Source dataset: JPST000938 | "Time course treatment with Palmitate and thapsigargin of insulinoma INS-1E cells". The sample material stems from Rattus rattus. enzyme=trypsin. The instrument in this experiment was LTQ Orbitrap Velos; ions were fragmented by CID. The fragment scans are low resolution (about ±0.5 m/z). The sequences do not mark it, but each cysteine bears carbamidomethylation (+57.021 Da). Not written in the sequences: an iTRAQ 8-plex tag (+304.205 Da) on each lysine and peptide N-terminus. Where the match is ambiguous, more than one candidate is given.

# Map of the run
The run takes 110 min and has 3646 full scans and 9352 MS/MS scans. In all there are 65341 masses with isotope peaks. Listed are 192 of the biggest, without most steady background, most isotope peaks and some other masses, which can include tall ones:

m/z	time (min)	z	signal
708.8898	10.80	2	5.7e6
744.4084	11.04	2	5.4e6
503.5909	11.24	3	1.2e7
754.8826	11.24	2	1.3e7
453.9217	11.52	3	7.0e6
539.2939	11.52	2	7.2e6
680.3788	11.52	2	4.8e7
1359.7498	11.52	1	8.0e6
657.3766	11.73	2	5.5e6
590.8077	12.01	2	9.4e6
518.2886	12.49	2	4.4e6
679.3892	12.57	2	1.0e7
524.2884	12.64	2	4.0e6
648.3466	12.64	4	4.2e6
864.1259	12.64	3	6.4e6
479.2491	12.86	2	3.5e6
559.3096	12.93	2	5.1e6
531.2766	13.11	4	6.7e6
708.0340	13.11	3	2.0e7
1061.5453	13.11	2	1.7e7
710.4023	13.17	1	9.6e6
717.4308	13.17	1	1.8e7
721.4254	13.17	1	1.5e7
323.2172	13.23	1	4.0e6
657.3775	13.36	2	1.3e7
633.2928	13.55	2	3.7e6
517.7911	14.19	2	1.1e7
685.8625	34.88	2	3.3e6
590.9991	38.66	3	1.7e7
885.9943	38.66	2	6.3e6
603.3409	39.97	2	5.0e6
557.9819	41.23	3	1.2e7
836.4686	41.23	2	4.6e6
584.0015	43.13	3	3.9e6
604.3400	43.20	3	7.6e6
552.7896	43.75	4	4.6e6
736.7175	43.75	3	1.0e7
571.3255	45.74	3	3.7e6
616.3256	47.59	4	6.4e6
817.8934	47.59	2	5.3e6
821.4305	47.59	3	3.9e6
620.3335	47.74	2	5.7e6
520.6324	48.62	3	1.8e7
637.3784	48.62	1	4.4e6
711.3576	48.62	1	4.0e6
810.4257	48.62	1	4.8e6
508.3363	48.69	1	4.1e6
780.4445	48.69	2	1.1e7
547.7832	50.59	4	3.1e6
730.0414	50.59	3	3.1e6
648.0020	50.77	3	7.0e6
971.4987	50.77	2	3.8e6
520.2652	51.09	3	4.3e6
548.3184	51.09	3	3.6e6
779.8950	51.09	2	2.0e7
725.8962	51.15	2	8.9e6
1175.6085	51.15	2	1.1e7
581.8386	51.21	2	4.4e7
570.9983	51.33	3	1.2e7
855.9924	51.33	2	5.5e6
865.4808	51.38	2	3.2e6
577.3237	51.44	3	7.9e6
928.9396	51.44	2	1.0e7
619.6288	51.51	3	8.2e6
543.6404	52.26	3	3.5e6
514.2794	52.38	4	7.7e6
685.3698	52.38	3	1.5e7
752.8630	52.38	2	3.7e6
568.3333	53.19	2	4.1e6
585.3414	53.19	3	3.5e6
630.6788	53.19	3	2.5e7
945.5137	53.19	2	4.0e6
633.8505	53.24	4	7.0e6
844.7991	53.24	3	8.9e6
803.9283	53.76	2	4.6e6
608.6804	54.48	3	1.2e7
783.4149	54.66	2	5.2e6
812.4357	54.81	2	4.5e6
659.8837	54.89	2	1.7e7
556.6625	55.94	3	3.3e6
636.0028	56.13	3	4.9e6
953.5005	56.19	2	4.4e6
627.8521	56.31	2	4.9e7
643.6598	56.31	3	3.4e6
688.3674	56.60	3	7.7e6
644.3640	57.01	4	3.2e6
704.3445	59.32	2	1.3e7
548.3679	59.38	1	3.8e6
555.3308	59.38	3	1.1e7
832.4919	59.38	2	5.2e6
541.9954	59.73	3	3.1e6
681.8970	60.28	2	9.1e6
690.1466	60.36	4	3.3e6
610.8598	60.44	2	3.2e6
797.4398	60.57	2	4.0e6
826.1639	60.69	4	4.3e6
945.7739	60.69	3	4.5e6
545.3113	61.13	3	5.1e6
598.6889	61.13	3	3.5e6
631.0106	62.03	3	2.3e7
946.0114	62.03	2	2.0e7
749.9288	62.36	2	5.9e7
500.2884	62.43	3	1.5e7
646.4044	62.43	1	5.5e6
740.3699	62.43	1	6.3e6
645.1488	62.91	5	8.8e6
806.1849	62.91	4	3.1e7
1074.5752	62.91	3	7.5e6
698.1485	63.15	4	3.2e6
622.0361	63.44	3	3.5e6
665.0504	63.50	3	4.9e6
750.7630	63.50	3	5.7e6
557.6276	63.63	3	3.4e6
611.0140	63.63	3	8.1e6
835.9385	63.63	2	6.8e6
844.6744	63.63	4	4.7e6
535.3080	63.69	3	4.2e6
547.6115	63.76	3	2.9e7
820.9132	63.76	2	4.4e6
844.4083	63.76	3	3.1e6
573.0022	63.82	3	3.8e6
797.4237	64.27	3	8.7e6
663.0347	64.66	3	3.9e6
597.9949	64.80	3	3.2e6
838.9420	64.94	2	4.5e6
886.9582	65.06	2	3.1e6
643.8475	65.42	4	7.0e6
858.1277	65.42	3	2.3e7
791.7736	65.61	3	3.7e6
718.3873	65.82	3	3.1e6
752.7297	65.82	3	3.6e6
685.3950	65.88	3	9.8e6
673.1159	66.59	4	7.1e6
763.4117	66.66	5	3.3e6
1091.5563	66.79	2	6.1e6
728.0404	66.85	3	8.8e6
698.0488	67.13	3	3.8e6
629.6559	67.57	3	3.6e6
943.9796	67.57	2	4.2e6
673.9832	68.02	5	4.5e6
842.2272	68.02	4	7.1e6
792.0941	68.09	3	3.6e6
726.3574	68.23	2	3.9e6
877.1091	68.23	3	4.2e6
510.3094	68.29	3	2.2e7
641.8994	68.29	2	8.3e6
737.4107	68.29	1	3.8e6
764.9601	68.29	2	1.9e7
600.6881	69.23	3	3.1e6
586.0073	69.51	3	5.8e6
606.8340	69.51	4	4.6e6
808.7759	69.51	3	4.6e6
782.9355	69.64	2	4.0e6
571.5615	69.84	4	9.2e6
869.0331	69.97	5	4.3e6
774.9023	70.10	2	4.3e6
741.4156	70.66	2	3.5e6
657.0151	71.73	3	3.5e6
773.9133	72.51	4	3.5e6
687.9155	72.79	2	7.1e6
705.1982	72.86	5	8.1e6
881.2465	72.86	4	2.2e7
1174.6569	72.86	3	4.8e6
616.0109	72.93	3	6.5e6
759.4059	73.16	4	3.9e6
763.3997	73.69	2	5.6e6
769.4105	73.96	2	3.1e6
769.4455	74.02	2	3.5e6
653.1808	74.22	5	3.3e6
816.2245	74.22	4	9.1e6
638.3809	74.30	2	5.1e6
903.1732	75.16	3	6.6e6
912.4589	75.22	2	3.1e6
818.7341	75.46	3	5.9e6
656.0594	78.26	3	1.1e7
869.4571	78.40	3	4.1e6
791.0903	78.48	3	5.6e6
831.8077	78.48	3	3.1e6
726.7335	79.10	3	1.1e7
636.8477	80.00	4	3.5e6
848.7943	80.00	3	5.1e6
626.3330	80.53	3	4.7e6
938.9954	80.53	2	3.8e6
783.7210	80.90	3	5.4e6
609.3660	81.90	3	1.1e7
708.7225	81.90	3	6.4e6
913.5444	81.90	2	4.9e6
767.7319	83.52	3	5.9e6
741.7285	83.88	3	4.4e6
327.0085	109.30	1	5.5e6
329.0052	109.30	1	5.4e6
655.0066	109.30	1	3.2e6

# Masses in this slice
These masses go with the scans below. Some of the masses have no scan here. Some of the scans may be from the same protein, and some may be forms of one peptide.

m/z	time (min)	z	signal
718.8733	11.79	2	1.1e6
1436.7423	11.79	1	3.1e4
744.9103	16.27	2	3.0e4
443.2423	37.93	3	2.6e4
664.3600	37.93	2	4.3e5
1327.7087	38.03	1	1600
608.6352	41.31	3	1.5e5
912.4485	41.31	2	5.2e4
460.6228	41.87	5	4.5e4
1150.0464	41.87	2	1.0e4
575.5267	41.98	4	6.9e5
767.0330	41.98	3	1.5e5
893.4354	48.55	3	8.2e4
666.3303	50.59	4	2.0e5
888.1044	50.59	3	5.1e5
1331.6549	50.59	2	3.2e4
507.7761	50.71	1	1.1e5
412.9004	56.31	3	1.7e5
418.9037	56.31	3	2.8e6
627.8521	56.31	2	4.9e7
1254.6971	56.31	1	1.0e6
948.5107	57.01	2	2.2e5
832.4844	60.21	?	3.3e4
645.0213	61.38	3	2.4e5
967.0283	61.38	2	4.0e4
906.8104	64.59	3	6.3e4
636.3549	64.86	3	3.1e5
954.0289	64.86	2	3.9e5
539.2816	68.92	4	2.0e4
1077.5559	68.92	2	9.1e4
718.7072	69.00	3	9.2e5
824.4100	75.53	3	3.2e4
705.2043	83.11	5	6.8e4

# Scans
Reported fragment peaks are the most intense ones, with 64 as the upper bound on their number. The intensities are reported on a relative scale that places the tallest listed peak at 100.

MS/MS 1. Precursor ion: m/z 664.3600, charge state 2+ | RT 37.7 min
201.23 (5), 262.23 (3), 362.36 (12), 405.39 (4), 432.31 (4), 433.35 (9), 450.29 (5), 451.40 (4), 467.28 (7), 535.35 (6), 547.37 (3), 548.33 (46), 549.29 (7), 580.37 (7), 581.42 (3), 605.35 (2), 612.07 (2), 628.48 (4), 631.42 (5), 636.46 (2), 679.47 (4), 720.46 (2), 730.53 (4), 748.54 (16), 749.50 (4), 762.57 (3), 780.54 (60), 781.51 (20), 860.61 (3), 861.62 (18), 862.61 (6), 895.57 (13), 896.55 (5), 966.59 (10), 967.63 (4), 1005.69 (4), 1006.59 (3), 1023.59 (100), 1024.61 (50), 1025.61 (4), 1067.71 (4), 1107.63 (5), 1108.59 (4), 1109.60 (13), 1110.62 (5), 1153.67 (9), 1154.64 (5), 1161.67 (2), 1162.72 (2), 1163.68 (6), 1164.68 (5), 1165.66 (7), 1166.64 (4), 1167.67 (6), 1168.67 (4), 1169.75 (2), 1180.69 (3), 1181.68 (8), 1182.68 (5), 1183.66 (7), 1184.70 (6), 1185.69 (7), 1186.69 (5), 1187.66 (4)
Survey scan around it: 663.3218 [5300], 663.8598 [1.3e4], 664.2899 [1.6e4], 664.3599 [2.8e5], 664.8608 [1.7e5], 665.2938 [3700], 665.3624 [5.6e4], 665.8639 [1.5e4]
Interpretation: GADTVIYER (very high, 99%)
From: Phospholipid-transporting ATPase (Atp8a1, A6JDA0, Rattus norvegicus)
Ions assigned:
201.23 5 ?
262.23 3 ?
362.36 12 b1
405.39 4 a2
432.31 4 ?
433.35 9 b2
450.29 5 y3-NH3
451.40 4 ?
467.28 7 y3
535.35 6 ?
547.37 3 ?
548.33 46 b3
549.29 7 b3 M+1
580.37 7 y4
581.42 3 y4 M+1
605.35 2 ?
612.07 2 ?
628.48 4 ?
631.42 5 b4-H2O
636.46 2 ?
679.47 4 y5
720.46 2 a5
730.53 4 b5-H2O
748.54 16 b5
749.50 4 b5 M+1
762.57 3 y6-H2O
780.54 60 y6
781.51 20 y6 M+1
860.61 3 ?
861.62 18 b6
862.61 6 b6 M+1
895.57 13 y7
896.55 5 y7 M+1
966.59 10 y8
967.63 4 y8 M+1
1005.69 4 ?
1006.59 3 ?
1023.59 100 ?
1024.61 50 ?
1025.61 4 ?
1067.71 4 ?
1107.63 5 ?
1108.59 4 ?
1109.60 13 ?
1110.62 5 ?
1153.67 9 b8
1154.64 5 b8 M+1
1161.67 2 ?
1162.72 2 ?
1163.68 6 ?
1164.68 5 ?
1165.66 7 ?
1166.64 4 ?
1167.67 6 ?
1168.67 4 ?
1169.75 2 ?
1180.69 3 ?
1181.68 8 ?
1182.68 5 ?
1183.66 7 ?
1184.70 6 ?
1185.69 7 ?
1186.69 5 ?
1187.66 4 ?

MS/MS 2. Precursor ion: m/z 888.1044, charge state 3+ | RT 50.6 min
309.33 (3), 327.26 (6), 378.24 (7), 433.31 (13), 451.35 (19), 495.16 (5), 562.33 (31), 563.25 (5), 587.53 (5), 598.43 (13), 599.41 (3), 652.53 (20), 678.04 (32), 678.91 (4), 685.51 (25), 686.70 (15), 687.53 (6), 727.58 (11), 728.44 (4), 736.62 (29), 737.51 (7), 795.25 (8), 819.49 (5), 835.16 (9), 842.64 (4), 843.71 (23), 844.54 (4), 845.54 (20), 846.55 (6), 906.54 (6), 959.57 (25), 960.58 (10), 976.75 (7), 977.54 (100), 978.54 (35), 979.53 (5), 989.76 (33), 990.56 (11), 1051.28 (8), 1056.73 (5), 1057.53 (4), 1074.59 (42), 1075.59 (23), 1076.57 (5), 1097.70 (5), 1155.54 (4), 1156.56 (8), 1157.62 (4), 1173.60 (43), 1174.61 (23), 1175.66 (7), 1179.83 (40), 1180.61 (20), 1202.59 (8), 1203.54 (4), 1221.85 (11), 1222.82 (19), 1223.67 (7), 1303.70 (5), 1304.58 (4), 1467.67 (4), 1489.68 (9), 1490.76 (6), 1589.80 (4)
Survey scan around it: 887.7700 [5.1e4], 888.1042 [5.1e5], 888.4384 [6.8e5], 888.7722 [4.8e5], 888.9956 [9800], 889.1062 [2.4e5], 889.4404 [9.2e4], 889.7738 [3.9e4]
Interpretation: QEPCSAPQTSVVDNCSFK (very high, 99%)
From: U5 small nuclear ribonucleoprotein TSSC4 (Tssc4, Q5XIB1, Rattus norvegicus)
Ions assigned:
309.33 3 ?
327.26 6 ?
378.24 7 ?
433.31 13 b1
451.35 19 y1
495.16 5 ?
562.33 31 b2
563.25 5 b2 M+1
587.53 5 y7^2
598.43 13 y2
599.41 3 y2 M+1
652.53 20 b9^2
678.04 32 ?
678.91 4 ?
685.51 25 y3
686.70 15 ?
687.53 6 ?
727.58 11 ?
728.44 4 ?
736.62 29 b11-H2O^2
737.51 7 ?
795.25 8 y11^2 or b12^2
819.49 5 b4
835.16 9 ?
842.64 4 ?
843.71 23 y12^2 or b13-H2O^2
844.54 4 ?
845.54 20 y4
846.55 6 y4 M+1
906.54 6 b5
959.57 25 y5
960.58 10 y5 M+1
976.75 7 ?
977.54 100 b6
978.54 35 b6 M+1
979.53 5 ?
989.76 33 b15^2
990.56 11 ?
1051.28 8 y16^2
1056.73 5 ?
1057.53 4 ?
1074.59 42 y6 or b7
1075.59 23 ?
1076.57 5 ?
1097.70 5 b17-H2O^2
1155.54 4 ?
1156.56 8 y7-NH3
1157.62 4 y7-NH3 M+1
1173.60 43 y7
1174.61 23 y7 M+1
1175.66 7 ?
1179.83 40 ?
1180.61 20 ?
1202.59 8 b8
1203.54 4 b8 M+1
1221.85 11 ?
1222.82 19 ?
1223.67 7 ?
1303.70 5 b9
1304.58 4 b9 M+1
1467.67 4 ?
1489.68 9 b11
1490.76 6 b11 M+1
1589.80 4 ?

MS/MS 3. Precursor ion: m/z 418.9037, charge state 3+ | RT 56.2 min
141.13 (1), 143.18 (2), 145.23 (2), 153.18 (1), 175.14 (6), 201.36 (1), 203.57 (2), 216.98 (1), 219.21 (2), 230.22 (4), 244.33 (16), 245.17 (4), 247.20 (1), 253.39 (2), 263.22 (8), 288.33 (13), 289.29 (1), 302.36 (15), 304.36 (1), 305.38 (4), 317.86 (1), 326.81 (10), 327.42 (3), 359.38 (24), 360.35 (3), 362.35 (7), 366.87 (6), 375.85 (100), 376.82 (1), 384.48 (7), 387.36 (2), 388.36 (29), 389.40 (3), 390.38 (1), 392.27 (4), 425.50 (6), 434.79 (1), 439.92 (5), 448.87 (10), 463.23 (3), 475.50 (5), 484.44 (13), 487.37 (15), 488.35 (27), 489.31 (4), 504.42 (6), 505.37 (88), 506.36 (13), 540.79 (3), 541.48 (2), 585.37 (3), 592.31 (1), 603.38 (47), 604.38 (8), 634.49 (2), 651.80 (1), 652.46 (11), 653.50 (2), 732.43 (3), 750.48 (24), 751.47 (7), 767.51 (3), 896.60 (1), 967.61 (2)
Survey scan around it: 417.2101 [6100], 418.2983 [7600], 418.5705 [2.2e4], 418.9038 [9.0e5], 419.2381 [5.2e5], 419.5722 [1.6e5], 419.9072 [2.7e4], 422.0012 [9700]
Interpretation: TVFDEAIR (very high, 99%)
From: Ras-related C3 botulinum toxin substrate 1 (Rac1, Q6RUV5, Rattus norvegicus)
Ions assigned:
141.13 1 ?
143.18 2 ?
145.23 2 ?
153.18 1 ?
175.14 6 y1
201.36 1 ?
203.57 2 ?
216.98 1 ?
219.21 2 ?
230.22 4 ?
244.33 16 ?
245.17 4 ?
247.20 1 ?
253.39 2 ?
263.22 8 ?
288.33 13 y2
289.29 1 ?
302.36 15 y5^2
304.36 1 ?
305.38 4 ?
317.86 1 ?
326.81 10 b3^2
327.42 3 ?
359.38 24 y3
360.35 3 y3 M+1
362.35 7 ?
366.87 6 y6-H2O^2
375.85 100 y6^2
376.82 1 ?
384.48 7 b4^2
387.36 2 ?
388.36 29 ?
389.40 3 ?
390.38 1 ?
392.27 4 ?
425.50 6 y7^2
434.79 1 ?
439.92 5 b5-H2O^2
448.87 10 b5^2
463.23 3 ?
475.50 5 b6-H2O^2
484.44 13 b6^2
487.37 15 b2-H2O
488.35 27 y4
489.31 4 y4 M+1
504.42 6 ?
505.37 88 b2
506.36 13 b2 M+1
540.79 3 b7^2
541.48 2 ?
585.37 3 y5-H2O
592.31 1 ?
603.38 47 y5
604.38 8 y5 M+1
634.49 2 b3-H2O
651.80 1 ?
652.46 11 b3
653.50 2 b3 M+1
732.43 3 y6-H2O
750.48 24 y6
751.47 7 y6 M+1
767.51 3 b4
896.60 1 ?
967.61 2 ?

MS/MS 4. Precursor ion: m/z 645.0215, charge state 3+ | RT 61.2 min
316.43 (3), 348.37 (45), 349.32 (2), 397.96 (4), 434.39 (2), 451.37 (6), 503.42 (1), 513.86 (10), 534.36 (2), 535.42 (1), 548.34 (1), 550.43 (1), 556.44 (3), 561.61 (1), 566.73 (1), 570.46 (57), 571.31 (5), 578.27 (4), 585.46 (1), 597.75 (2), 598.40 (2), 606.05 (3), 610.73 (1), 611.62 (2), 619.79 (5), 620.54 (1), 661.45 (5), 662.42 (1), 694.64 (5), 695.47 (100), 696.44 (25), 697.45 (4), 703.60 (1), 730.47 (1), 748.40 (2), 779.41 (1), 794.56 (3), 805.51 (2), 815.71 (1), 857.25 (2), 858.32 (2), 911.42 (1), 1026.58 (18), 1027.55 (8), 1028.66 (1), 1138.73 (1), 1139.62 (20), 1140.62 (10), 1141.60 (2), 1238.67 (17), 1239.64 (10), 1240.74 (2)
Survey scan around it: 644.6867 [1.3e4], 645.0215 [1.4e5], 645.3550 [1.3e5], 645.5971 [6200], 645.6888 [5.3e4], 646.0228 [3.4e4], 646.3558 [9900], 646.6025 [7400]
Interpretation: ENLSYDLVPM[Oxidation]K (very high, 99%)
From: Heat shock protein 105 kDa (Hsph1, Q66HA8, Rattus norvegicus)
Ions assigned:
316.43 3 ?
348.37 45 y3^2
349.32 2 ?
397.96 4 y4^2
434.39 2 ?
451.37 6 y1
503.42 1 ?
513.86 10 b6^2
534.36 2 ?
535.42 1 ?
548.34 1 ?
550.43 1 ?
556.44 3 ?
561.61 1 ?
566.73 1 ?
570.46 57 b7^2
571.31 5 ?
578.27 4 ?
585.46 1 ?
597.75 2 ?
598.40 2 y2
606.05 3 ?
610.73 1 ?
611.62 2 ?
619.79 5 b8^2
620.54 1 ?
661.45 5 b3
662.42 1 b3 M+1
694.64 5 ?
695.47 100 y3
696.44 25 y3 M+1
697.45 4 ?
703.60 1 ?
730.47 1 ?
748.40 2 b4
779.41 1 ?
794.56 3 y4
805.51 2 ?
815.71 1 ?
857.25 2 ?
858.32 2 ?
911.42 1 ?
1026.58 18 b6
1027.55 8 b6 M+1
1028.66 1 ?
1138.73 1 ?
1139.62 20 b7
1140.62 10 b7 M+1
1141.60 2 ?
1238.67 17 b8
1239.64 10 b8 M+1
1240.74 2 ?

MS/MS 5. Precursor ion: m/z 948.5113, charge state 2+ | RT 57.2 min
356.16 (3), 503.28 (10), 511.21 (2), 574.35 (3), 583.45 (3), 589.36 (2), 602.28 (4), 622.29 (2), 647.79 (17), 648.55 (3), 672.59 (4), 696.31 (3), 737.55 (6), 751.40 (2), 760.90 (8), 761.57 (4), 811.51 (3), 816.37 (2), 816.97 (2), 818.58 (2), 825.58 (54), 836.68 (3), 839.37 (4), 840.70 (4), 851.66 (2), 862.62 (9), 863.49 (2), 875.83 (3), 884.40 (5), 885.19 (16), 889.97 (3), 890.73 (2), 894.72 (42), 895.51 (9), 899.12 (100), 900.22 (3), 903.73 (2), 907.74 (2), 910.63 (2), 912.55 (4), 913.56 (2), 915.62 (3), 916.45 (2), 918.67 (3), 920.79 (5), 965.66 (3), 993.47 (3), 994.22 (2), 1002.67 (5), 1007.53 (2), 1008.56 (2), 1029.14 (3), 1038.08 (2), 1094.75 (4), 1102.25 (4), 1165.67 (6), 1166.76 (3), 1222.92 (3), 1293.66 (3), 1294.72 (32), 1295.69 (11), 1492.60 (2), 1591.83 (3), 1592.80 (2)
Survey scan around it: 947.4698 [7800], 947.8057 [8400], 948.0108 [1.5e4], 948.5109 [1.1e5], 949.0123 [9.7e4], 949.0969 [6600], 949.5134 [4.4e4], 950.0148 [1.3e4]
Interpretation: no reliable match

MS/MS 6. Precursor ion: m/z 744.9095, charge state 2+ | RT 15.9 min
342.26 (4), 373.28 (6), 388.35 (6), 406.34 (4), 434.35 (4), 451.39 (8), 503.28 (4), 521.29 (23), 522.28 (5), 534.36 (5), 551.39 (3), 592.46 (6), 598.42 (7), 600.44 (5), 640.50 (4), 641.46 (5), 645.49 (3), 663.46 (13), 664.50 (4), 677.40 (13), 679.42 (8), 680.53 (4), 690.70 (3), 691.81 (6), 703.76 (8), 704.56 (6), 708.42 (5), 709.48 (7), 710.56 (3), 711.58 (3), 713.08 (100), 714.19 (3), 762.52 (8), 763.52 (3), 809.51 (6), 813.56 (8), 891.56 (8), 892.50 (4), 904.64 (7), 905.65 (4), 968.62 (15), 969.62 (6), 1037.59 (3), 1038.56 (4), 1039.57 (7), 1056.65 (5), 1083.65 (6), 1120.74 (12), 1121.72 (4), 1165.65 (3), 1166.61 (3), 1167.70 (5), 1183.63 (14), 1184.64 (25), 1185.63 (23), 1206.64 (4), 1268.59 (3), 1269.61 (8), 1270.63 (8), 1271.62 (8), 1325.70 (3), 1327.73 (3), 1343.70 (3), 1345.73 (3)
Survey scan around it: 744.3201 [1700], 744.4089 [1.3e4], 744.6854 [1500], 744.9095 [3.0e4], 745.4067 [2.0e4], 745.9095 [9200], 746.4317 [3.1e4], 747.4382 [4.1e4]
Interpretation: TDAAVEM[Oxidation]K (very high, 99%)
From: Drebrin (Dbn1, Q07266, Rattus norvegicus)
Ions assigned:
342.26 4 ?
373.28 6 ?
388.35 6 ?
406.34 4 b1
434.35 4 y1-NH3
451.39 8 y1
503.28 4 b2-H2O
521.29 23 b2
522.28 5 b2 M+1
534.36 5 ?
551.39 3 ?
592.46 6 b3
598.42 7 y2
600.44 5 ?
640.50 4 ?
641.46 5 ?
645.49 3 b4-H2O
663.46 13 b4
664.50 4 b4 M+1
677.40 13 ?
679.42 8 ?
680.53 4 ?
690.70 3 ?
691.81 6 ?
703.76 8 ?
704.56 6 ?
708.42 5 ?
709.48 7 y3-H2O
710.56 3 y3-H2O M+1
711.58 3 ?
713.08 100 ?
714.19 3 ?
762.52 8 b5
763.52 3 b5 M+1
809.51 6 y4-NH3
813.56 8 ?
891.56 8 b6
892.50 4 b6 M+1
904.64 7 ?
905.65 4 ?
968.62 15 y6
969.62 6 y6 M+1
1037.59 3 ?
1038.56 4 b7
1039.57 7 ?
1056.65 5 ?
1083.65 6 y7
1120.74 12 ?
1121.72 4 ?
1165.65 3 ?
1166.61 3 ?
1167.70 5 ?
1183.63 14 ?
1184.64 25 ?
1185.63 23 ?
1206.64 4 ?
1268.59 3 ?
1269.61 8 ?
1270.63 8 ?
1271.62 8 ?
1325.70 3 ?
1327.73 3 ?
1343.70 3 ?
1345.73 3 ?

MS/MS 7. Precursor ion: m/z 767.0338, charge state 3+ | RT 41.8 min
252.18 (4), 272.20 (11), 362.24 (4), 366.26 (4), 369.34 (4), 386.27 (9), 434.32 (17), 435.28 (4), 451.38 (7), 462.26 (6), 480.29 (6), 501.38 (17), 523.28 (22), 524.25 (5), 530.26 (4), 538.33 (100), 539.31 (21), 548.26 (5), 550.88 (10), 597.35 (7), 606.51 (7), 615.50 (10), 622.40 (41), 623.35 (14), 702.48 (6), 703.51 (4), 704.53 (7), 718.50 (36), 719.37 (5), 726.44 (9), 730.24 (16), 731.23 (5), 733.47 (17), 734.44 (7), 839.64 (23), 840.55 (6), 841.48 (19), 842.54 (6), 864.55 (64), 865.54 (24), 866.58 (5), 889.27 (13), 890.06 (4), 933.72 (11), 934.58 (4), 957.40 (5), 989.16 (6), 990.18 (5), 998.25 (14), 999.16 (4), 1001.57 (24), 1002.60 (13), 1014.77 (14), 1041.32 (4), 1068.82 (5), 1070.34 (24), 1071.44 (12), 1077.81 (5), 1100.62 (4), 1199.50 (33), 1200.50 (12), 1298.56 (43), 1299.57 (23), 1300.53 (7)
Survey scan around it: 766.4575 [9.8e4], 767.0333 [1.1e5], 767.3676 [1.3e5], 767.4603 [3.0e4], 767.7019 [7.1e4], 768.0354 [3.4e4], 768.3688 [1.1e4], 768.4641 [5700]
Interpretation: EYEDNDEVHIEVHNPR (very high, 99%)
From: Cleavage and polyadenylation specific factor 3 (Cpsf3, A0A8I5ZTR8, Rattus norvegicus)
Ions assigned:
252.18 4 ?
272.20 11 y2
362.24 4 ?
366.26 4 ?
369.34 4 ?
386.27 9 y3
434.32 17 b1
435.28 4 b1 M+1
451.38 7 ?
462.26 6 ?
480.29 6 ?
501.38 17 y8^2
523.28 22 y4
524.25 5 y4 M+1
530.26 4 ?
538.33 100 ?
539.31 21 ?
548.26 5 ?
550.88 10 y9^2
597.35 7 b2
606.51 7 ?
615.50 10 y10^2
622.40 41 y5
623.35 14 y5 M+1
702.48 6 ?
703.51 4 ?
704.53 7 ?
718.50 36 b9^2
719.37 5 ?
726.44 9 b3
730.24 16 y12^2
731.23 5 ?
733.47 17 y6-H2O
734.44 7 ?
839.64 23 b11^2
840.55 6 ?
841.48 19 b4
842.54 6 b4 M+1
864.55 64 y7
865.54 24 y7 M+1
866.58 5 ?
889.27 13 b12^2
890.06 4 ?
933.72 11 y15^2
934.58 4 ?
957.40 5 b13^2
989.16 6 ?
990.18 5 ?
998.25 14 ?
999.16 4 ?
1001.57 24 y8
1002.60 13 y8 M+1
1014.77 14 b14^2
1041.32 4 ?
1068.82 5 ?
1070.34 24 ?
1071.44 12 ?
1077.81 5 ?
1100.62 4 y9
1199.50 33 b7
1200.50 12 b7 M+1
1298.56 43 b8
1299.57 23 b8 M+1
1300.53 7 ?

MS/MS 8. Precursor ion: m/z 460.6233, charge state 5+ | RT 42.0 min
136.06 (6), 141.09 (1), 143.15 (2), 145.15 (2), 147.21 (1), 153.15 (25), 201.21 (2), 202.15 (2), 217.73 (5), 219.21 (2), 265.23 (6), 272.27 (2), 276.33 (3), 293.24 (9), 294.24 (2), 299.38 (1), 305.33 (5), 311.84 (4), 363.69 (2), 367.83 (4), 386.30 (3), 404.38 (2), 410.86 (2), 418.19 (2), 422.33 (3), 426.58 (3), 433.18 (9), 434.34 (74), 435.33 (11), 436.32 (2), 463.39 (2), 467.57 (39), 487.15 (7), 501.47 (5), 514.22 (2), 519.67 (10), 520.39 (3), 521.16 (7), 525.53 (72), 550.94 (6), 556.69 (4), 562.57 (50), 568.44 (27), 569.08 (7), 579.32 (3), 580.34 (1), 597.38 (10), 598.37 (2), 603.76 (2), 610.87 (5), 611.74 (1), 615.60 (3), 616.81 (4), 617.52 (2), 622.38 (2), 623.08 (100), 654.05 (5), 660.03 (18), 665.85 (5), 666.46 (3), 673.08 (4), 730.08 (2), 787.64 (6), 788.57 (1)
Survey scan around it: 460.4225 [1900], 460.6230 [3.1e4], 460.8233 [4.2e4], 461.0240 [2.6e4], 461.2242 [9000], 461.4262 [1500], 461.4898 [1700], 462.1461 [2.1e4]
The same neutral mass as scan 7, at another charge and at about the same time. Recurring here: scan 7's b1, b2, y3, y8^2, y9^2, y10^2 and y12^2.
Interpretation: EYEDNDEVHIEVHNPR (very high, 99%)
From: Cleavage and polyadenylation specific factor 3 (Cpsf3, A0A8I5ZTR8, Rattus norvegicus)
Ions assigned:
136.06 6 imm. Y
141.09 1 ?
143.15 2 ?
145.15 2 ?
147.21 1 ?
153.15 25 ?
201.21 2 ?
202.15 2 ?
217.73 5 ?
219.21 2 ?
265.23 6 ?
272.27 2 ?
276.33 3 ?
293.24 9 ?
294.24 2 ?
299.38 1 ?
305.33 5 ?
311.84 4 ?
363.69 2 ?
367.83 4 ?
386.30 3 y3
404.38 2 ?
410.86 2 ?
418.19 2 ?
422.33 3 ?
426.58 3 ?
433.18 9 y7^2
434.34 74 b1
435.33 11 b1 M+1
436.32 2 ?
463.39 2 ?
467.57 39 ?
487.15 7 ?
501.47 5 y8^2
514.22 2 ?
519.67 10 y13-H2O^3 or y13-NH3^3
520.39 3 ?
521.16 7 ?
525.53 72 y13^3
550.94 6 y9^2
556.69 4 ?
562.57 50 ?
568.44 27 y14^3
569.08 7 ?
579.32 3 b2-H2O
580.34 1 ?
597.38 10 b2
598.37 2 b2 M+1
603.76 2 ?
610.87 5 ?
611.74 1 ?
615.60 3 y10^2
616.81 4 ?
617.52 2 ?
622.38 2 ?
623.08 100 y15^3
654.05 5 ?
660.03 18 ?
665.85 5 ?
666.46 3 ?
673.08 4 y11^2
730.08 2 y12^2
787.64 6 y13^2
788.57 1 ?

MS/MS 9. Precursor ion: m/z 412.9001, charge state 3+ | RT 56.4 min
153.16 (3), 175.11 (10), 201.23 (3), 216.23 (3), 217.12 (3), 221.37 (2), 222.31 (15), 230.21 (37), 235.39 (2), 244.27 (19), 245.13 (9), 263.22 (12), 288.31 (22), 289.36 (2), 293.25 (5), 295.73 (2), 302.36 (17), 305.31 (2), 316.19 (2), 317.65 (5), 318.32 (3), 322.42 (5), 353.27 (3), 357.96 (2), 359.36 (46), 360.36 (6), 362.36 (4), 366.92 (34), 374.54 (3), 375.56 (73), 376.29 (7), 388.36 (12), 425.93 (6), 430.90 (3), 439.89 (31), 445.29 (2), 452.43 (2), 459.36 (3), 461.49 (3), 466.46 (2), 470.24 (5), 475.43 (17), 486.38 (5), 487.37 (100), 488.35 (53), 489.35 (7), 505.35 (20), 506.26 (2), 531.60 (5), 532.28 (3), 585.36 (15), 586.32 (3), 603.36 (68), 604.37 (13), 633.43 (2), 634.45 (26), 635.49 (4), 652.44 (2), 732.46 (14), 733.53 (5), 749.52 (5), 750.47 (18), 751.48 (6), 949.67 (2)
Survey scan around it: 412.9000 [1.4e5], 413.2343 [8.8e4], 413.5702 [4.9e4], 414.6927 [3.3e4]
Compared with scan 3, this peptide measures about 18.01 Da lighter. The peaks in common include scan 3's y1, y2, y3, y5, y5^2 and y6. Shifted by that mass, divided by the ion's charge: scan 3's b2 to 487.37, b3 to 634.45, b4 to 749.52, b5^2 to 439.89, b6^2 to 475.43.
Interpretation: T[Dehydrated]VFDEAIR (high, 85%)
From: Ras-related C3 botulinum toxin substrate 1 (Rac1, Q6RUV5, Rattus norvegicus)
Ions assigned:
153.16 3 ?
175.11 10 y1
201.23 3 ?
216.23 3 ?
217.12 3 ?
221.37 2 ?
222.31 15 ?
230.21 37 ?
235.39 2 ?
244.27 19 b2^2
245.13 9 ?
263.22 12 ?
288.31 22 y2
289.36 2 ?
293.25 5 y5-H2O^2
295.73 2 ?
302.36 17 y5^2
305.31 2 ?
316.19 2 ?
317.65 5 ?
318.32 3 ?
322.42 5 ?
353.27 3 ?
357.96 2 ?
359.36 46 y3
360.36 6 ?
362.36 4 ?
366.92 34 ?
374.54 3 ?
375.56 73 b4^2 or y6^2
376.29 7 ?
388.36 12 b1
425.93 6 ?
430.90 3 b5-H2O^2
439.89 31 b5^2
445.29 2 ?
452.43 2 ?
459.36 3 a2
461.49 3 ?
466.46 2 ?
470.24 5 ?
475.43 17 b6^2
486.38 5 ?
487.37 100 b2
488.35 53 ?
489.35 7 ?
505.35 20 ?
506.26 2 ?
531.60 5 ?
532.28 3 ?
585.36 15 y5-H2O
586.32 3 ?
603.36 68 y5
604.37 13 y5 M+1
633.43 2 ?
634.45 26 b3
635.49 4 b3 M+1
652.44 2 ?
732.46 14 y6-H2O
733.53 5 y6-H2O M+1
749.52 5 b4
750.47 18 y6
751.48 6 y6 M+1
949.67 2 b6

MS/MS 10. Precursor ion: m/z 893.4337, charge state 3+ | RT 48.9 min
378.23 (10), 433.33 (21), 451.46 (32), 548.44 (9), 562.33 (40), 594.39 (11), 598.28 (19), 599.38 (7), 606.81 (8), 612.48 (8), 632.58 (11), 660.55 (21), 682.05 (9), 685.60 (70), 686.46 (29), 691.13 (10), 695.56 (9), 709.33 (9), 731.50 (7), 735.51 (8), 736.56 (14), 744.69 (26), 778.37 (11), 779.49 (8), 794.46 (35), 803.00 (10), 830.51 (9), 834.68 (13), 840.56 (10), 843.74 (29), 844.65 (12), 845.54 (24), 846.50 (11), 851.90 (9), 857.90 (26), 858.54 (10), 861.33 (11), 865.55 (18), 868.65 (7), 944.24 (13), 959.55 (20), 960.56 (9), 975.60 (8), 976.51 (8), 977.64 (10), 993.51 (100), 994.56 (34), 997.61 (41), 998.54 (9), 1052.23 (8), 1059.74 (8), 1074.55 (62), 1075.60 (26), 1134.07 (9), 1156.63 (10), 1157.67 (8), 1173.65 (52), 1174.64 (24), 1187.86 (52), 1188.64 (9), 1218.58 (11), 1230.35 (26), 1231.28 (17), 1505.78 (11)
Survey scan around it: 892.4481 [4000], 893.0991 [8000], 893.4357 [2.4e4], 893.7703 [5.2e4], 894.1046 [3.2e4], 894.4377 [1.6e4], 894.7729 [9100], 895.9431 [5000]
Relative to scan 2, this peptide measures about 15.99 Da heavier. Shared peaks include that scan's b1, b2, y1, y3, y4, y5 and y7. Shifted by that mass, divided by the ion's charge: scan 2's b6 to 993.51, b8 to 1218.58, b9^2 to 660.55, b11 to 1505.78, b15^2 to 997.61.
Interpretation: QEP[Oxidation]CSAPQTSVVDNCSFK (moderate, 70%)
From: U5 small nuclear ribonucleoprotein TSSC4 (Tssc4, Q5XIB1, Rattus norvegicus), if the peptide is right
Ions assigned:
378.23 10 ?
433.33 21 b1
451.46 32 y1
548.44 9 ?
562.33 40 b2
594.39 11 ?
598.28 19 ?
599.38 7 ?
606.81 8 ?
612.48 8 ?
632.58 11 ?
660.55 21 b9^2
682.05 9 ?
685.60 70 y3
686.46 29 y3 M+1
691.13 10 ?
695.56 9 ?
709.33 9 ?
731.50 7 ?
735.51 8 ?
736.56 14 ?
744.69 26 ?
778.37 11 ?
779.49 8 ?
794.46 35 ?
803.00 10 b12^2
830.51 9 ?
834.68 13 ?
840.56 10 ?
843.74 29 y12^2
844.65 12 ?
845.54 24 y4
846.50 11 y4 M+1
851.90 9 ?
857.90 26 ?
858.54 10 ?
861.33 11 ?
865.55 18 ?
868.65 7 ?
944.24 13 ?
959.55 20 y5
960.56 9 y5 M+1
975.60 8 b6-H2O
976.51 8 b6-NH3
977.64 10 ?
993.51 100 b6
994.56 34 b6 M+1
997.61 41 b15^2
998.54 9 ?
1052.23 8 ?
1059.74 8 ?
1074.55 62 y6
1075.60 26 y6 M+1
1134.07 9 ?
1156.63 10 y7-NH3
1157.67 8 y7-NH3 M+1
1173.65 52 y7
1174.64 24 y7 M+1
1187.86 52 ?
1188.64 9 ?
1218.58 11 b8
1230.35 26 ?
1231.28 17 ?
1505.78 11 b11

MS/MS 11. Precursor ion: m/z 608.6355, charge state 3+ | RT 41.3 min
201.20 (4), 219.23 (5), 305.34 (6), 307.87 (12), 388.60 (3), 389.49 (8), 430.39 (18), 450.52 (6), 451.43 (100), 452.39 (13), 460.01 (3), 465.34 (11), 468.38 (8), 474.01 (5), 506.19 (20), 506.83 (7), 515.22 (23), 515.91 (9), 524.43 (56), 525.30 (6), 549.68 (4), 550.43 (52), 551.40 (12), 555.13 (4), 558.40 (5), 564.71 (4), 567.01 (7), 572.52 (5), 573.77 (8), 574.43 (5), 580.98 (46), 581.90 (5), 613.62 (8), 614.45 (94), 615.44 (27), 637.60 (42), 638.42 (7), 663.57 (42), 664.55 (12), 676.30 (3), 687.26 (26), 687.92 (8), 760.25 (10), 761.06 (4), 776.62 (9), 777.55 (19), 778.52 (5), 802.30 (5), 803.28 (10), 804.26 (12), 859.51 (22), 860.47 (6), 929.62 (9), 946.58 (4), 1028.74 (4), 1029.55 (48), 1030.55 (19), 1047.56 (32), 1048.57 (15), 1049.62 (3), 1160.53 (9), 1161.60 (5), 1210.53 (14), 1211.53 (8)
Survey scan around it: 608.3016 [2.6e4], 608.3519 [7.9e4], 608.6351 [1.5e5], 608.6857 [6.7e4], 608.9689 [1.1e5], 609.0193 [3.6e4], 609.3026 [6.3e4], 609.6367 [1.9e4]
Interpretation: YM[Oxidation]EDSTYYK (very high, 99%)
From: Focal adhesion kinase 1 (Ptk2, A0A8L2Q4U8, Rattus norvegicus)
Ions assigned:
201.20 4 ?
219.23 5 ?
305.34 6 ?
307.87 12 y2^2
388.60 3 ?
389.49 8 y3^2
430.39 18 b4^2
450.52 6 ?
451.43 100 y1
452.39 13 y1 M+1
460.01 3 ?
465.34 11 ?
468.38 8 b1
474.01 5 b5^2
506.19 20 ?
506.83 7 ?
515.22 23 ?
515.91 9 ?
524.43 56 b6^2
525.30 6 ?
549.68 4 ?
550.43 52 ?
551.40 12 ?
555.13 4 ?
558.40 5 ?
564.71 4 ?
567.01 7 ?
572.52 5 ?
573.77 8 ?
574.43 5 ?
580.98 46 ?
581.90 5 ?
613.62 8 ?
614.45 94 y2
615.44 27 ?
637.60 42 ?
638.42 7 ?
663.57 42 ?
664.55 12 ?
676.30 3 ?
687.26 26 b8^2
687.92 8 ?
760.25 10 ?
761.06 4 ?
776.62 9 ?
777.55 19 y3
778.52 5 y3 M+1
802.30 5 ?
803.28 10 ?
804.26 12 ?
859.51 22 b4
860.47 6 b4 M+1
929.62 9 ?
946.58 4 b5
1028.74 4 ?
1029.55 48 b6-H2O
1030.55 19 b6-H2O M+1
1047.56 32 b6
1048.57 15 b6 M+1
1049.62 3 ?
1160.53 9 ?
1161.60 5 ?
1210.53 14 b7
1211.53 8 b7 M+1

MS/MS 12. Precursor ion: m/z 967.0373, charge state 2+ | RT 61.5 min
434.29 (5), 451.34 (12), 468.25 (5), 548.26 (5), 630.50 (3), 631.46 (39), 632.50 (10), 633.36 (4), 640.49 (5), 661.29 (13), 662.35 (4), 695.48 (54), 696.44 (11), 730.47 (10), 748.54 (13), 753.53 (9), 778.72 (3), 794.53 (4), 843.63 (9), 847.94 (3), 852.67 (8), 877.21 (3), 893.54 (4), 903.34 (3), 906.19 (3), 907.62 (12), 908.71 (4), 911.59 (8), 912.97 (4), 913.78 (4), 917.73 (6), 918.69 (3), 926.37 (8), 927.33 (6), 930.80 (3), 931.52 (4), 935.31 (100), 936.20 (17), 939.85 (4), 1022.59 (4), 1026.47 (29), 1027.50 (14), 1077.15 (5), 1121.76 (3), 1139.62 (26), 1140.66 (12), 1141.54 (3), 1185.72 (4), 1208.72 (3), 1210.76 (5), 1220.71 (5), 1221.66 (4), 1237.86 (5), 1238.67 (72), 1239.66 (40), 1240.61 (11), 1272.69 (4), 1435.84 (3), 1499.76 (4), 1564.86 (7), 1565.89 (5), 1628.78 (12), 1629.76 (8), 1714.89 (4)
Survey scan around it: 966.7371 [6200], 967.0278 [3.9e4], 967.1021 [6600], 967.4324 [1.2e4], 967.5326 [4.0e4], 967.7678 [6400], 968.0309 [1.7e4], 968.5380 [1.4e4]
Same neutral mass as scan 4, in a different charge state and at about the same time. Recurring here: scan 4's b3, b4, b6, b7, b8, y1, y3 and y4.
Interpretation: ENLSYDLVPM[Oxidation]K (high, 90%)
From: Heat shock protein 105 kDa (Hsph1, Q66HA8, Rattus norvegicus)
Ions assigned:
434.29 5 ?
451.34 12 y1
468.25 5 ?
548.26 5 b2
630.50 3 ?
631.46 39 ?
632.50 10 ?
633.36 4 ?
640.49 5 ?
661.29 13 b3
662.35 4 b3 M+1
695.48 54 y3
696.44 11 y3 M+1
730.47 10 b4-H2O
748.54 13 b4
753.53 9 ?
778.72 3 ?
794.53 4 y4
843.63 9 ?
847.94 3 ?
852.67 8 ?
877.21 3 ?
893.54 4 b5-H2O
903.34 3 ?
906.19 3 ?
907.62 12 y5
908.71 4 y5 M+1
911.59 8 b5
912.97 4 ?
913.78 4 ?
917.73 6 ?
918.69 3 ?
926.37 8 ?
927.33 6 ?
930.80 3 ?
931.52 4 ?
935.31 100 ?
936.20 17 ?
939.85 4 ?
1022.59 4 y6
1026.47 29 b6
1027.50 14 b6 M+1
1077.15 5 ?
1121.76 3 b7-H2O
1139.62 26 b7
1140.66 12 b7 M+1
1141.54 3 ?
1185.72 4 y7
1208.72 3 ?
1210.76 5 a8
1220.71 5 b8-H2O
1221.66 4 ?
1237.86 5 ?
1238.67 72 b8
1239.66 40 b8 M+1
1240.61 11 ?
1272.69 4 y8
1435.84 3 ?
1499.76 4 y10
1564.86 7 ?
1565.89 5 ?
1628.78 12 ?
1629.76 8 ?
1714.89 4 ?

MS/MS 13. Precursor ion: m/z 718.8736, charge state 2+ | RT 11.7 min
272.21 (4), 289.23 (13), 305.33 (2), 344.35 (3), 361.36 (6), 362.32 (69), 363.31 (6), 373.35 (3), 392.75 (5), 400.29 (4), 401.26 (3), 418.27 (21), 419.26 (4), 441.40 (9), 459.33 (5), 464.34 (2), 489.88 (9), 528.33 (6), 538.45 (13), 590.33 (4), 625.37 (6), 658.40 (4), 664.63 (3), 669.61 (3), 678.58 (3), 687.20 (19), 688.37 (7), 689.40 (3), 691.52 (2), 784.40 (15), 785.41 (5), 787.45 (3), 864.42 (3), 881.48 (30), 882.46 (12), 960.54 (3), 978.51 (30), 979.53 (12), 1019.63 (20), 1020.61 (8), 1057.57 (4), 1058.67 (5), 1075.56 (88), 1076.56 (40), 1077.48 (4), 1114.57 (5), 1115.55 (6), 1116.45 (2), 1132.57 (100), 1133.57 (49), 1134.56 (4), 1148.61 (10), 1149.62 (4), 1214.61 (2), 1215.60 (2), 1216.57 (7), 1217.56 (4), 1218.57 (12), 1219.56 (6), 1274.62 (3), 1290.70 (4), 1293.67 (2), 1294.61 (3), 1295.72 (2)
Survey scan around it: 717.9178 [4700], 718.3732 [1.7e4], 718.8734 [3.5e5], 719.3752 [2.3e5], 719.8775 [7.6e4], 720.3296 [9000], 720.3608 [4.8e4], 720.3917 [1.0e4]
Interpretation: GPPPPPGDENR (very high, 99%)
From: Splicing factor 3b, subunit 2 (Predicted), isoform CRA_a (Sf3b2, A6HZ38, Rattus norvegicus)
Ions assigned:
272.21 4 y2-NH3
289.23 13 y2
305.33 2 ?
344.35 3 y6^2
361.36 6 ?
362.32 69 b1
363.31 6 b1 M+1
373.35 3 ?
392.75 5 y7^2
400.29 4 y3-H2O
401.26 3 ?
418.27 21 y3
419.26 4 y3 M+1
441.40 9 b2-H2O or y8^2
459.33 5 b2
464.34 2 ?
489.88 9 y9^2
528.33 6 a3
538.45 13 b3-H2O or y10^2
590.33 4 y5
625.37 6 a4
658.40 4 ?
664.63 3 ?
669.61 3 ?
678.58 3 ?
687.20 19 y6
688.37 7 y6 M+1
689.40 3 ?
691.52 2 ?
784.40 15 y7
785.41 5 y7 M+1
787.45 3 ?
864.42 3 y8-NH3
881.48 30 y8
882.46 12 y8 M+1
960.54 3 y9-H2O
978.51 30 y9
979.53 12 y9 M+1
1019.63 20 b8
1020.61 8 b8 M+1
1057.57 4 y10-H2O
1058.67 5 ?
1075.56 88 y10
1076.56 40 y10 M+1
1077.48 4 ?
1114.57 5 ?
1115.55 6 ?
1116.45 2 ?
1132.57 100 ?
1133.57 49 ?
1134.56 4 ?
1148.61 10 b9
1149.62 4 b9 M+1
1214.61 2 ?
1215.60 2 ?
1216.57 7 ?
1217.56 4 ?
1218.57 12 ?
1219.56 6 ?
1274.62 3 ?
1290.70 4 ?
1293.67 2 ?
1294.61 3 ?
1295.72 2 ?

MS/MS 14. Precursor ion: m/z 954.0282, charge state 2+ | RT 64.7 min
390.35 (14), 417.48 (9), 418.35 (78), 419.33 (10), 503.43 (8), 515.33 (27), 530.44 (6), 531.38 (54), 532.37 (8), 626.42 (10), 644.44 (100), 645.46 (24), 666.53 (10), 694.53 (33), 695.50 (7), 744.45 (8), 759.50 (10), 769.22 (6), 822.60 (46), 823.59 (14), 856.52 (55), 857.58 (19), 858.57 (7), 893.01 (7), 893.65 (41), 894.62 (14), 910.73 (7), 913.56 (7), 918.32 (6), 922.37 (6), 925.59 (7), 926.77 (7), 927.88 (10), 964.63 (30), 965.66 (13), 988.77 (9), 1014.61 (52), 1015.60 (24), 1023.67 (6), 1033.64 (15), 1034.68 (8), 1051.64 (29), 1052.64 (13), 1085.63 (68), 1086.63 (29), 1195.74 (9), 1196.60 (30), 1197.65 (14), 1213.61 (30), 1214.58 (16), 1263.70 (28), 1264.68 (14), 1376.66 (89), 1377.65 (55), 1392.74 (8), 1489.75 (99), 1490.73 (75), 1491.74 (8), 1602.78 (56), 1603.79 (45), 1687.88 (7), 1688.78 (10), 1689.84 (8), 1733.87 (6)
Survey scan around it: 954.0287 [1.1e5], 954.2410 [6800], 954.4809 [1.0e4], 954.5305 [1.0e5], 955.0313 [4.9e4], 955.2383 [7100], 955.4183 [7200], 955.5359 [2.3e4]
Interpretation: IIYQAASPDEGALVR (very high, 99%)
From: Phospholipid-transporting ATPase (Atp8a1, A6JDA0, Rattus norvegicus)
Ions assigned:
390.35 14 a1
417.48 9 ?
418.35 78 b1
419.33 10 b1 M+1
503.43 8 a2
515.33 27 y5
530.44 6 ?
531.38 54 b2
532.37 8 b2 M+1
626.42 10 y6-H2O
644.44 100 y6
645.46 24 y6 M+1
666.53 10 a3
694.53 33 b3
695.50 7 b3 M+1
744.45 8 ?
759.50 10 y7
769.22 6 ?
822.60 46 b4
823.59 14 b4 M+1
856.52 55 y8
857.58 19 y8 M+1
858.57 7 ?
893.01 7 ?
893.65 41 b5
894.62 14 b5 M+1
910.73 7 ?
913.56 7 ?
918.32 6 ?
922.37 6 ?
925.59 7 y9-H2O
926.77 7 ?
927.88 10 ?
964.63 30 b6
965.66 13 b6 M+1
988.77 9 ?
1014.61 52 y10
1015.60 24 y10 M+1
1023.67 6 a7
1033.64 15 b7-H2O
1034.68 8 ?
1051.64 29 b7
1052.64 13 b7 M+1
1085.63 68 y11
1086.63 29 y11 M+1
1195.74 9 y12-H2O
1196.60 30 y12-NH3
1197.65 14 y12-NH3 M+1
1213.61 30 y12
1214.58 16 y12 M+1
1263.70 28 b9
1264.68 14 b9 M+1
1376.66 89 y13
1377.65 55 y13 M+1
1392.74 8 b10
1489.75 99 y14
1490.73 75 y14 M+1
1491.74 8 ?
1602.78 56 ?
1603.79 45 ?
1687.88 7 ?
1688.78 10 ?
1689.84 8 ?
1733.87 6 ?

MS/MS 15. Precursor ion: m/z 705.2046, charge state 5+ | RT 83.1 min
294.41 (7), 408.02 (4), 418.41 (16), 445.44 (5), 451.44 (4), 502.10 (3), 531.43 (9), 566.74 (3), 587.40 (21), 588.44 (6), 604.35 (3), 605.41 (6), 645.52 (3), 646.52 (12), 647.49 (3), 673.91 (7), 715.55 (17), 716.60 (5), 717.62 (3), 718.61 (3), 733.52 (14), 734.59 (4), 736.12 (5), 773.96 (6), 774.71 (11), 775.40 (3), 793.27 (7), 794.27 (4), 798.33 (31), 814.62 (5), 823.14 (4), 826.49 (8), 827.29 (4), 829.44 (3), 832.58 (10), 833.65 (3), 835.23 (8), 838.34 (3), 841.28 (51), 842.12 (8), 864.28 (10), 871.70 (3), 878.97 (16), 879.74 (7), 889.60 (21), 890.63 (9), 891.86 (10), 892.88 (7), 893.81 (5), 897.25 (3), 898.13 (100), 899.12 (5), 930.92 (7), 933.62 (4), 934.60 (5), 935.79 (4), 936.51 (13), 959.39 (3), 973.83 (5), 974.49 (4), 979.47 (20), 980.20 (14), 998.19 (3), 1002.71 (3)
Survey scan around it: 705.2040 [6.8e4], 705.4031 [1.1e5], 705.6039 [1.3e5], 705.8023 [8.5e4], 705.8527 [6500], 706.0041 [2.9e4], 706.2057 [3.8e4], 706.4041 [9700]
Interpretation: none found

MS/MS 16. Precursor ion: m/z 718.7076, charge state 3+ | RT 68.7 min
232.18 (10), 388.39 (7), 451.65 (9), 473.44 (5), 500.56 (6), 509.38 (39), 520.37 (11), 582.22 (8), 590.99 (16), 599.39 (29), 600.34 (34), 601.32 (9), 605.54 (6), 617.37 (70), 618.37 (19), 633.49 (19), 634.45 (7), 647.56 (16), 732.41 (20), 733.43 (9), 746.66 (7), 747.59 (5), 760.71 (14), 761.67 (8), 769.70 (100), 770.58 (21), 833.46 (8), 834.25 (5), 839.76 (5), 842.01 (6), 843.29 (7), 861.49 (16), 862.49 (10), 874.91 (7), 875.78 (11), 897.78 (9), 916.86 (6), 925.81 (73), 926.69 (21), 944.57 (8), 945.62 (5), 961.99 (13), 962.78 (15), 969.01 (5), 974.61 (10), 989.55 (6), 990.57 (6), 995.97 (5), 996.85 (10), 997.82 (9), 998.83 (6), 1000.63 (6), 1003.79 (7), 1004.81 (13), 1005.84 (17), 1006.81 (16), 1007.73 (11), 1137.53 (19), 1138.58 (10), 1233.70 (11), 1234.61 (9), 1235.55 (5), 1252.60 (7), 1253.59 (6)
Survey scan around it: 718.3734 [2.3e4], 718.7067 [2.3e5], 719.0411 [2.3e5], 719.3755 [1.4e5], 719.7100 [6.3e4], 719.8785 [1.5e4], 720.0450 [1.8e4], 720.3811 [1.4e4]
Interpretation: TNIIRDYLEDQQEGR (very high, 99%)
From: Squalene synthase (Fdft1, Q02769, Rattus norvegicus)
Ions assigned:
232.18 10 y2
388.39 7 ?
451.65 9 ?
473.44 5 ?
500.56 6 ?
509.38 39 b6^2
520.37 11 b2
582.22 8 ?
590.99 16 b7^2
599.39 29 y5-H2O
600.34 34 y5-NH3
601.32 9 y5-NH3 M+1
605.54 6 a3
617.37 70 y5
618.37 19 y5 M+1
633.49 19 b3
634.45 7 b3 M+1
647.56 16 b8^2
732.41 20 y6
733.43 9 y6 M+1
746.66 7 b4
747.59 5 ?
760.71 14 b10-H2O^2
761.67 8 ?
769.70 100 b10^2
770.58 21 ?
833.46 8 b11^2
834.25 5 ?
839.76 5 ?
842.01 6 ?
843.29 7 ?
861.49 16 y7
862.49 10 y7 M+1
874.91 7 y14^2
875.78 11 ?
897.78 9 b12^2
916.86 6 ?
925.81 73 ?
926.69 21 ?
944.57 8 ?
945.62 5 ?
961.99 13 b13^2
962.78 15 ?
969.01 5 ?
974.61 10 y8
989.55 6 ?
990.57 6 ?
995.97 5 ?
996.85 10 ?
997.82 9 ?
998.83 6 ?
1000.63 6 b6-NH3
1003.79 7 ?
1004.81 13 ?
1005.84 17 ?
1006.81 16 ?
1007.73 11 ?
1137.53 19 y9
1138.58 10 y9 M+1
1233.70 11 ?
1234.61 9 ?
1235.55 5 ?
1252.60 7 y10
1253.59 6 y10 M+1

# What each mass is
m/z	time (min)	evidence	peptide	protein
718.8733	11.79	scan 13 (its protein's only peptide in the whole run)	GPPPPPGDENR	Sf3b2 (rests on one peptide)
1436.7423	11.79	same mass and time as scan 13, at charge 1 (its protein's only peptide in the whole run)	GPPPPPGDENR	Sf3b2 (rests on one peptide)
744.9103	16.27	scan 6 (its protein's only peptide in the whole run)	TDAAVEM[Oxidation]K	Dbn1 (rests on one peptide)
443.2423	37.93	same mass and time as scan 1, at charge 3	GADTVIYER	Atp8a1
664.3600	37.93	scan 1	GADTVIYER	Atp8a1
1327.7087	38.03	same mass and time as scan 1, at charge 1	GADTVIYER	Atp8a1
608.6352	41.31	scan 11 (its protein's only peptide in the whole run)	YM[Oxidation]EDSTYYK	Ptk2 (rests on one peptide)
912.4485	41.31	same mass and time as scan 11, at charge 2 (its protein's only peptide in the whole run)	YM[Oxidation]EDSTYYK	Ptk2 (rests on one peptide)
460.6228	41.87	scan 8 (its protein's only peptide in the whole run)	EYEDNDEVHIEVHNPR	Cpsf3 (rests on one peptide)
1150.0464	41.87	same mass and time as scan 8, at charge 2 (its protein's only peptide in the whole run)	EYEDNDEVHIEVHNPR	Cpsf3 (rests on one peptide)
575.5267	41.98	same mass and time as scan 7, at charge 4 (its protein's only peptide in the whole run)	EYEDNDEVHIEVHNPR	Cpsf3 (rests on one peptide)
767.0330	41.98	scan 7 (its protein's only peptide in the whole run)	EYEDNDEVHIEVHNPR	Cpsf3 (rests on one peptide)
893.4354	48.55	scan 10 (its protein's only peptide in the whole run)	QEP[Oxidation]CSAPQTSVVDNCSFK (uncertain)	Tssc4, if the peptide is right (rests on one peptide)
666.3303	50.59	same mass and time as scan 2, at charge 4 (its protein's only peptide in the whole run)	QEPCSAPQTSVVDNCSFK	Tssc4 (rests on one peptide)
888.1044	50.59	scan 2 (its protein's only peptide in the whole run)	QEPCSAPQTSVVDNCSFK	Tssc4 (rests on one peptide)
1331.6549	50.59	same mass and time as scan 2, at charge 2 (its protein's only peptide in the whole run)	QEPCSAPQTSVVDNCSFK	Tssc4 (rests on one peptide)
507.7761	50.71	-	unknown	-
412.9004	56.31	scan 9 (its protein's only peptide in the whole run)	T[Dehydrated]VFDEAIR	Rac1 (rests on one peptide)
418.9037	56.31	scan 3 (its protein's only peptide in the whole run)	TVFDEAIR	Rac1 (rests on one peptide)
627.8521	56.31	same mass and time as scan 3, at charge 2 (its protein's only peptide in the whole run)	TVFDEAIR	Rac1 (rests on one peptide)
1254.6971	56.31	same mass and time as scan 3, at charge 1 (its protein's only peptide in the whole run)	TVFDEAIR	Rac1 (rests on one peptide)
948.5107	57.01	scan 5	unknown	-
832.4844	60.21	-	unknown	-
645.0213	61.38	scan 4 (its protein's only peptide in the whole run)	ENLSYDLVPM[Oxidation]K	Hsph1 (rests on one peptide)
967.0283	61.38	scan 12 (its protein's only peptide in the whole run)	ENLSYDLVPM[Oxidation]K	Hsph1 (rests on one peptide)
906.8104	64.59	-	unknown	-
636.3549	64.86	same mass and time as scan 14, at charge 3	IIYQAASPDEGALVR	Atp8a1
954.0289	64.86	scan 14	IIYQAASPDEGALVR	Atp8a1
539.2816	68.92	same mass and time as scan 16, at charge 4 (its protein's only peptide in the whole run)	TNIIRDYLEDQQEGR	Fdft1 (rests on one peptide)
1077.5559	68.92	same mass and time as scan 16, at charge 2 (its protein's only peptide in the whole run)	TNIIRDYLEDQQEGR	Fdft1 (rests on one peptide)
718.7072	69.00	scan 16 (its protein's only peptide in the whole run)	TNIIRDYLEDQQEGR	Fdft1 (rests on one peptide)
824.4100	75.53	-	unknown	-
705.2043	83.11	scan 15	unknown	-

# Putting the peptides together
- Scans 1 and 14: 2 peptides of Phospholipid-transporting ATPase (Atp8a1, A6JDA0, Rattus norvegicus). These scans cover residues 484-498 and 558-566 of its 1088 residues.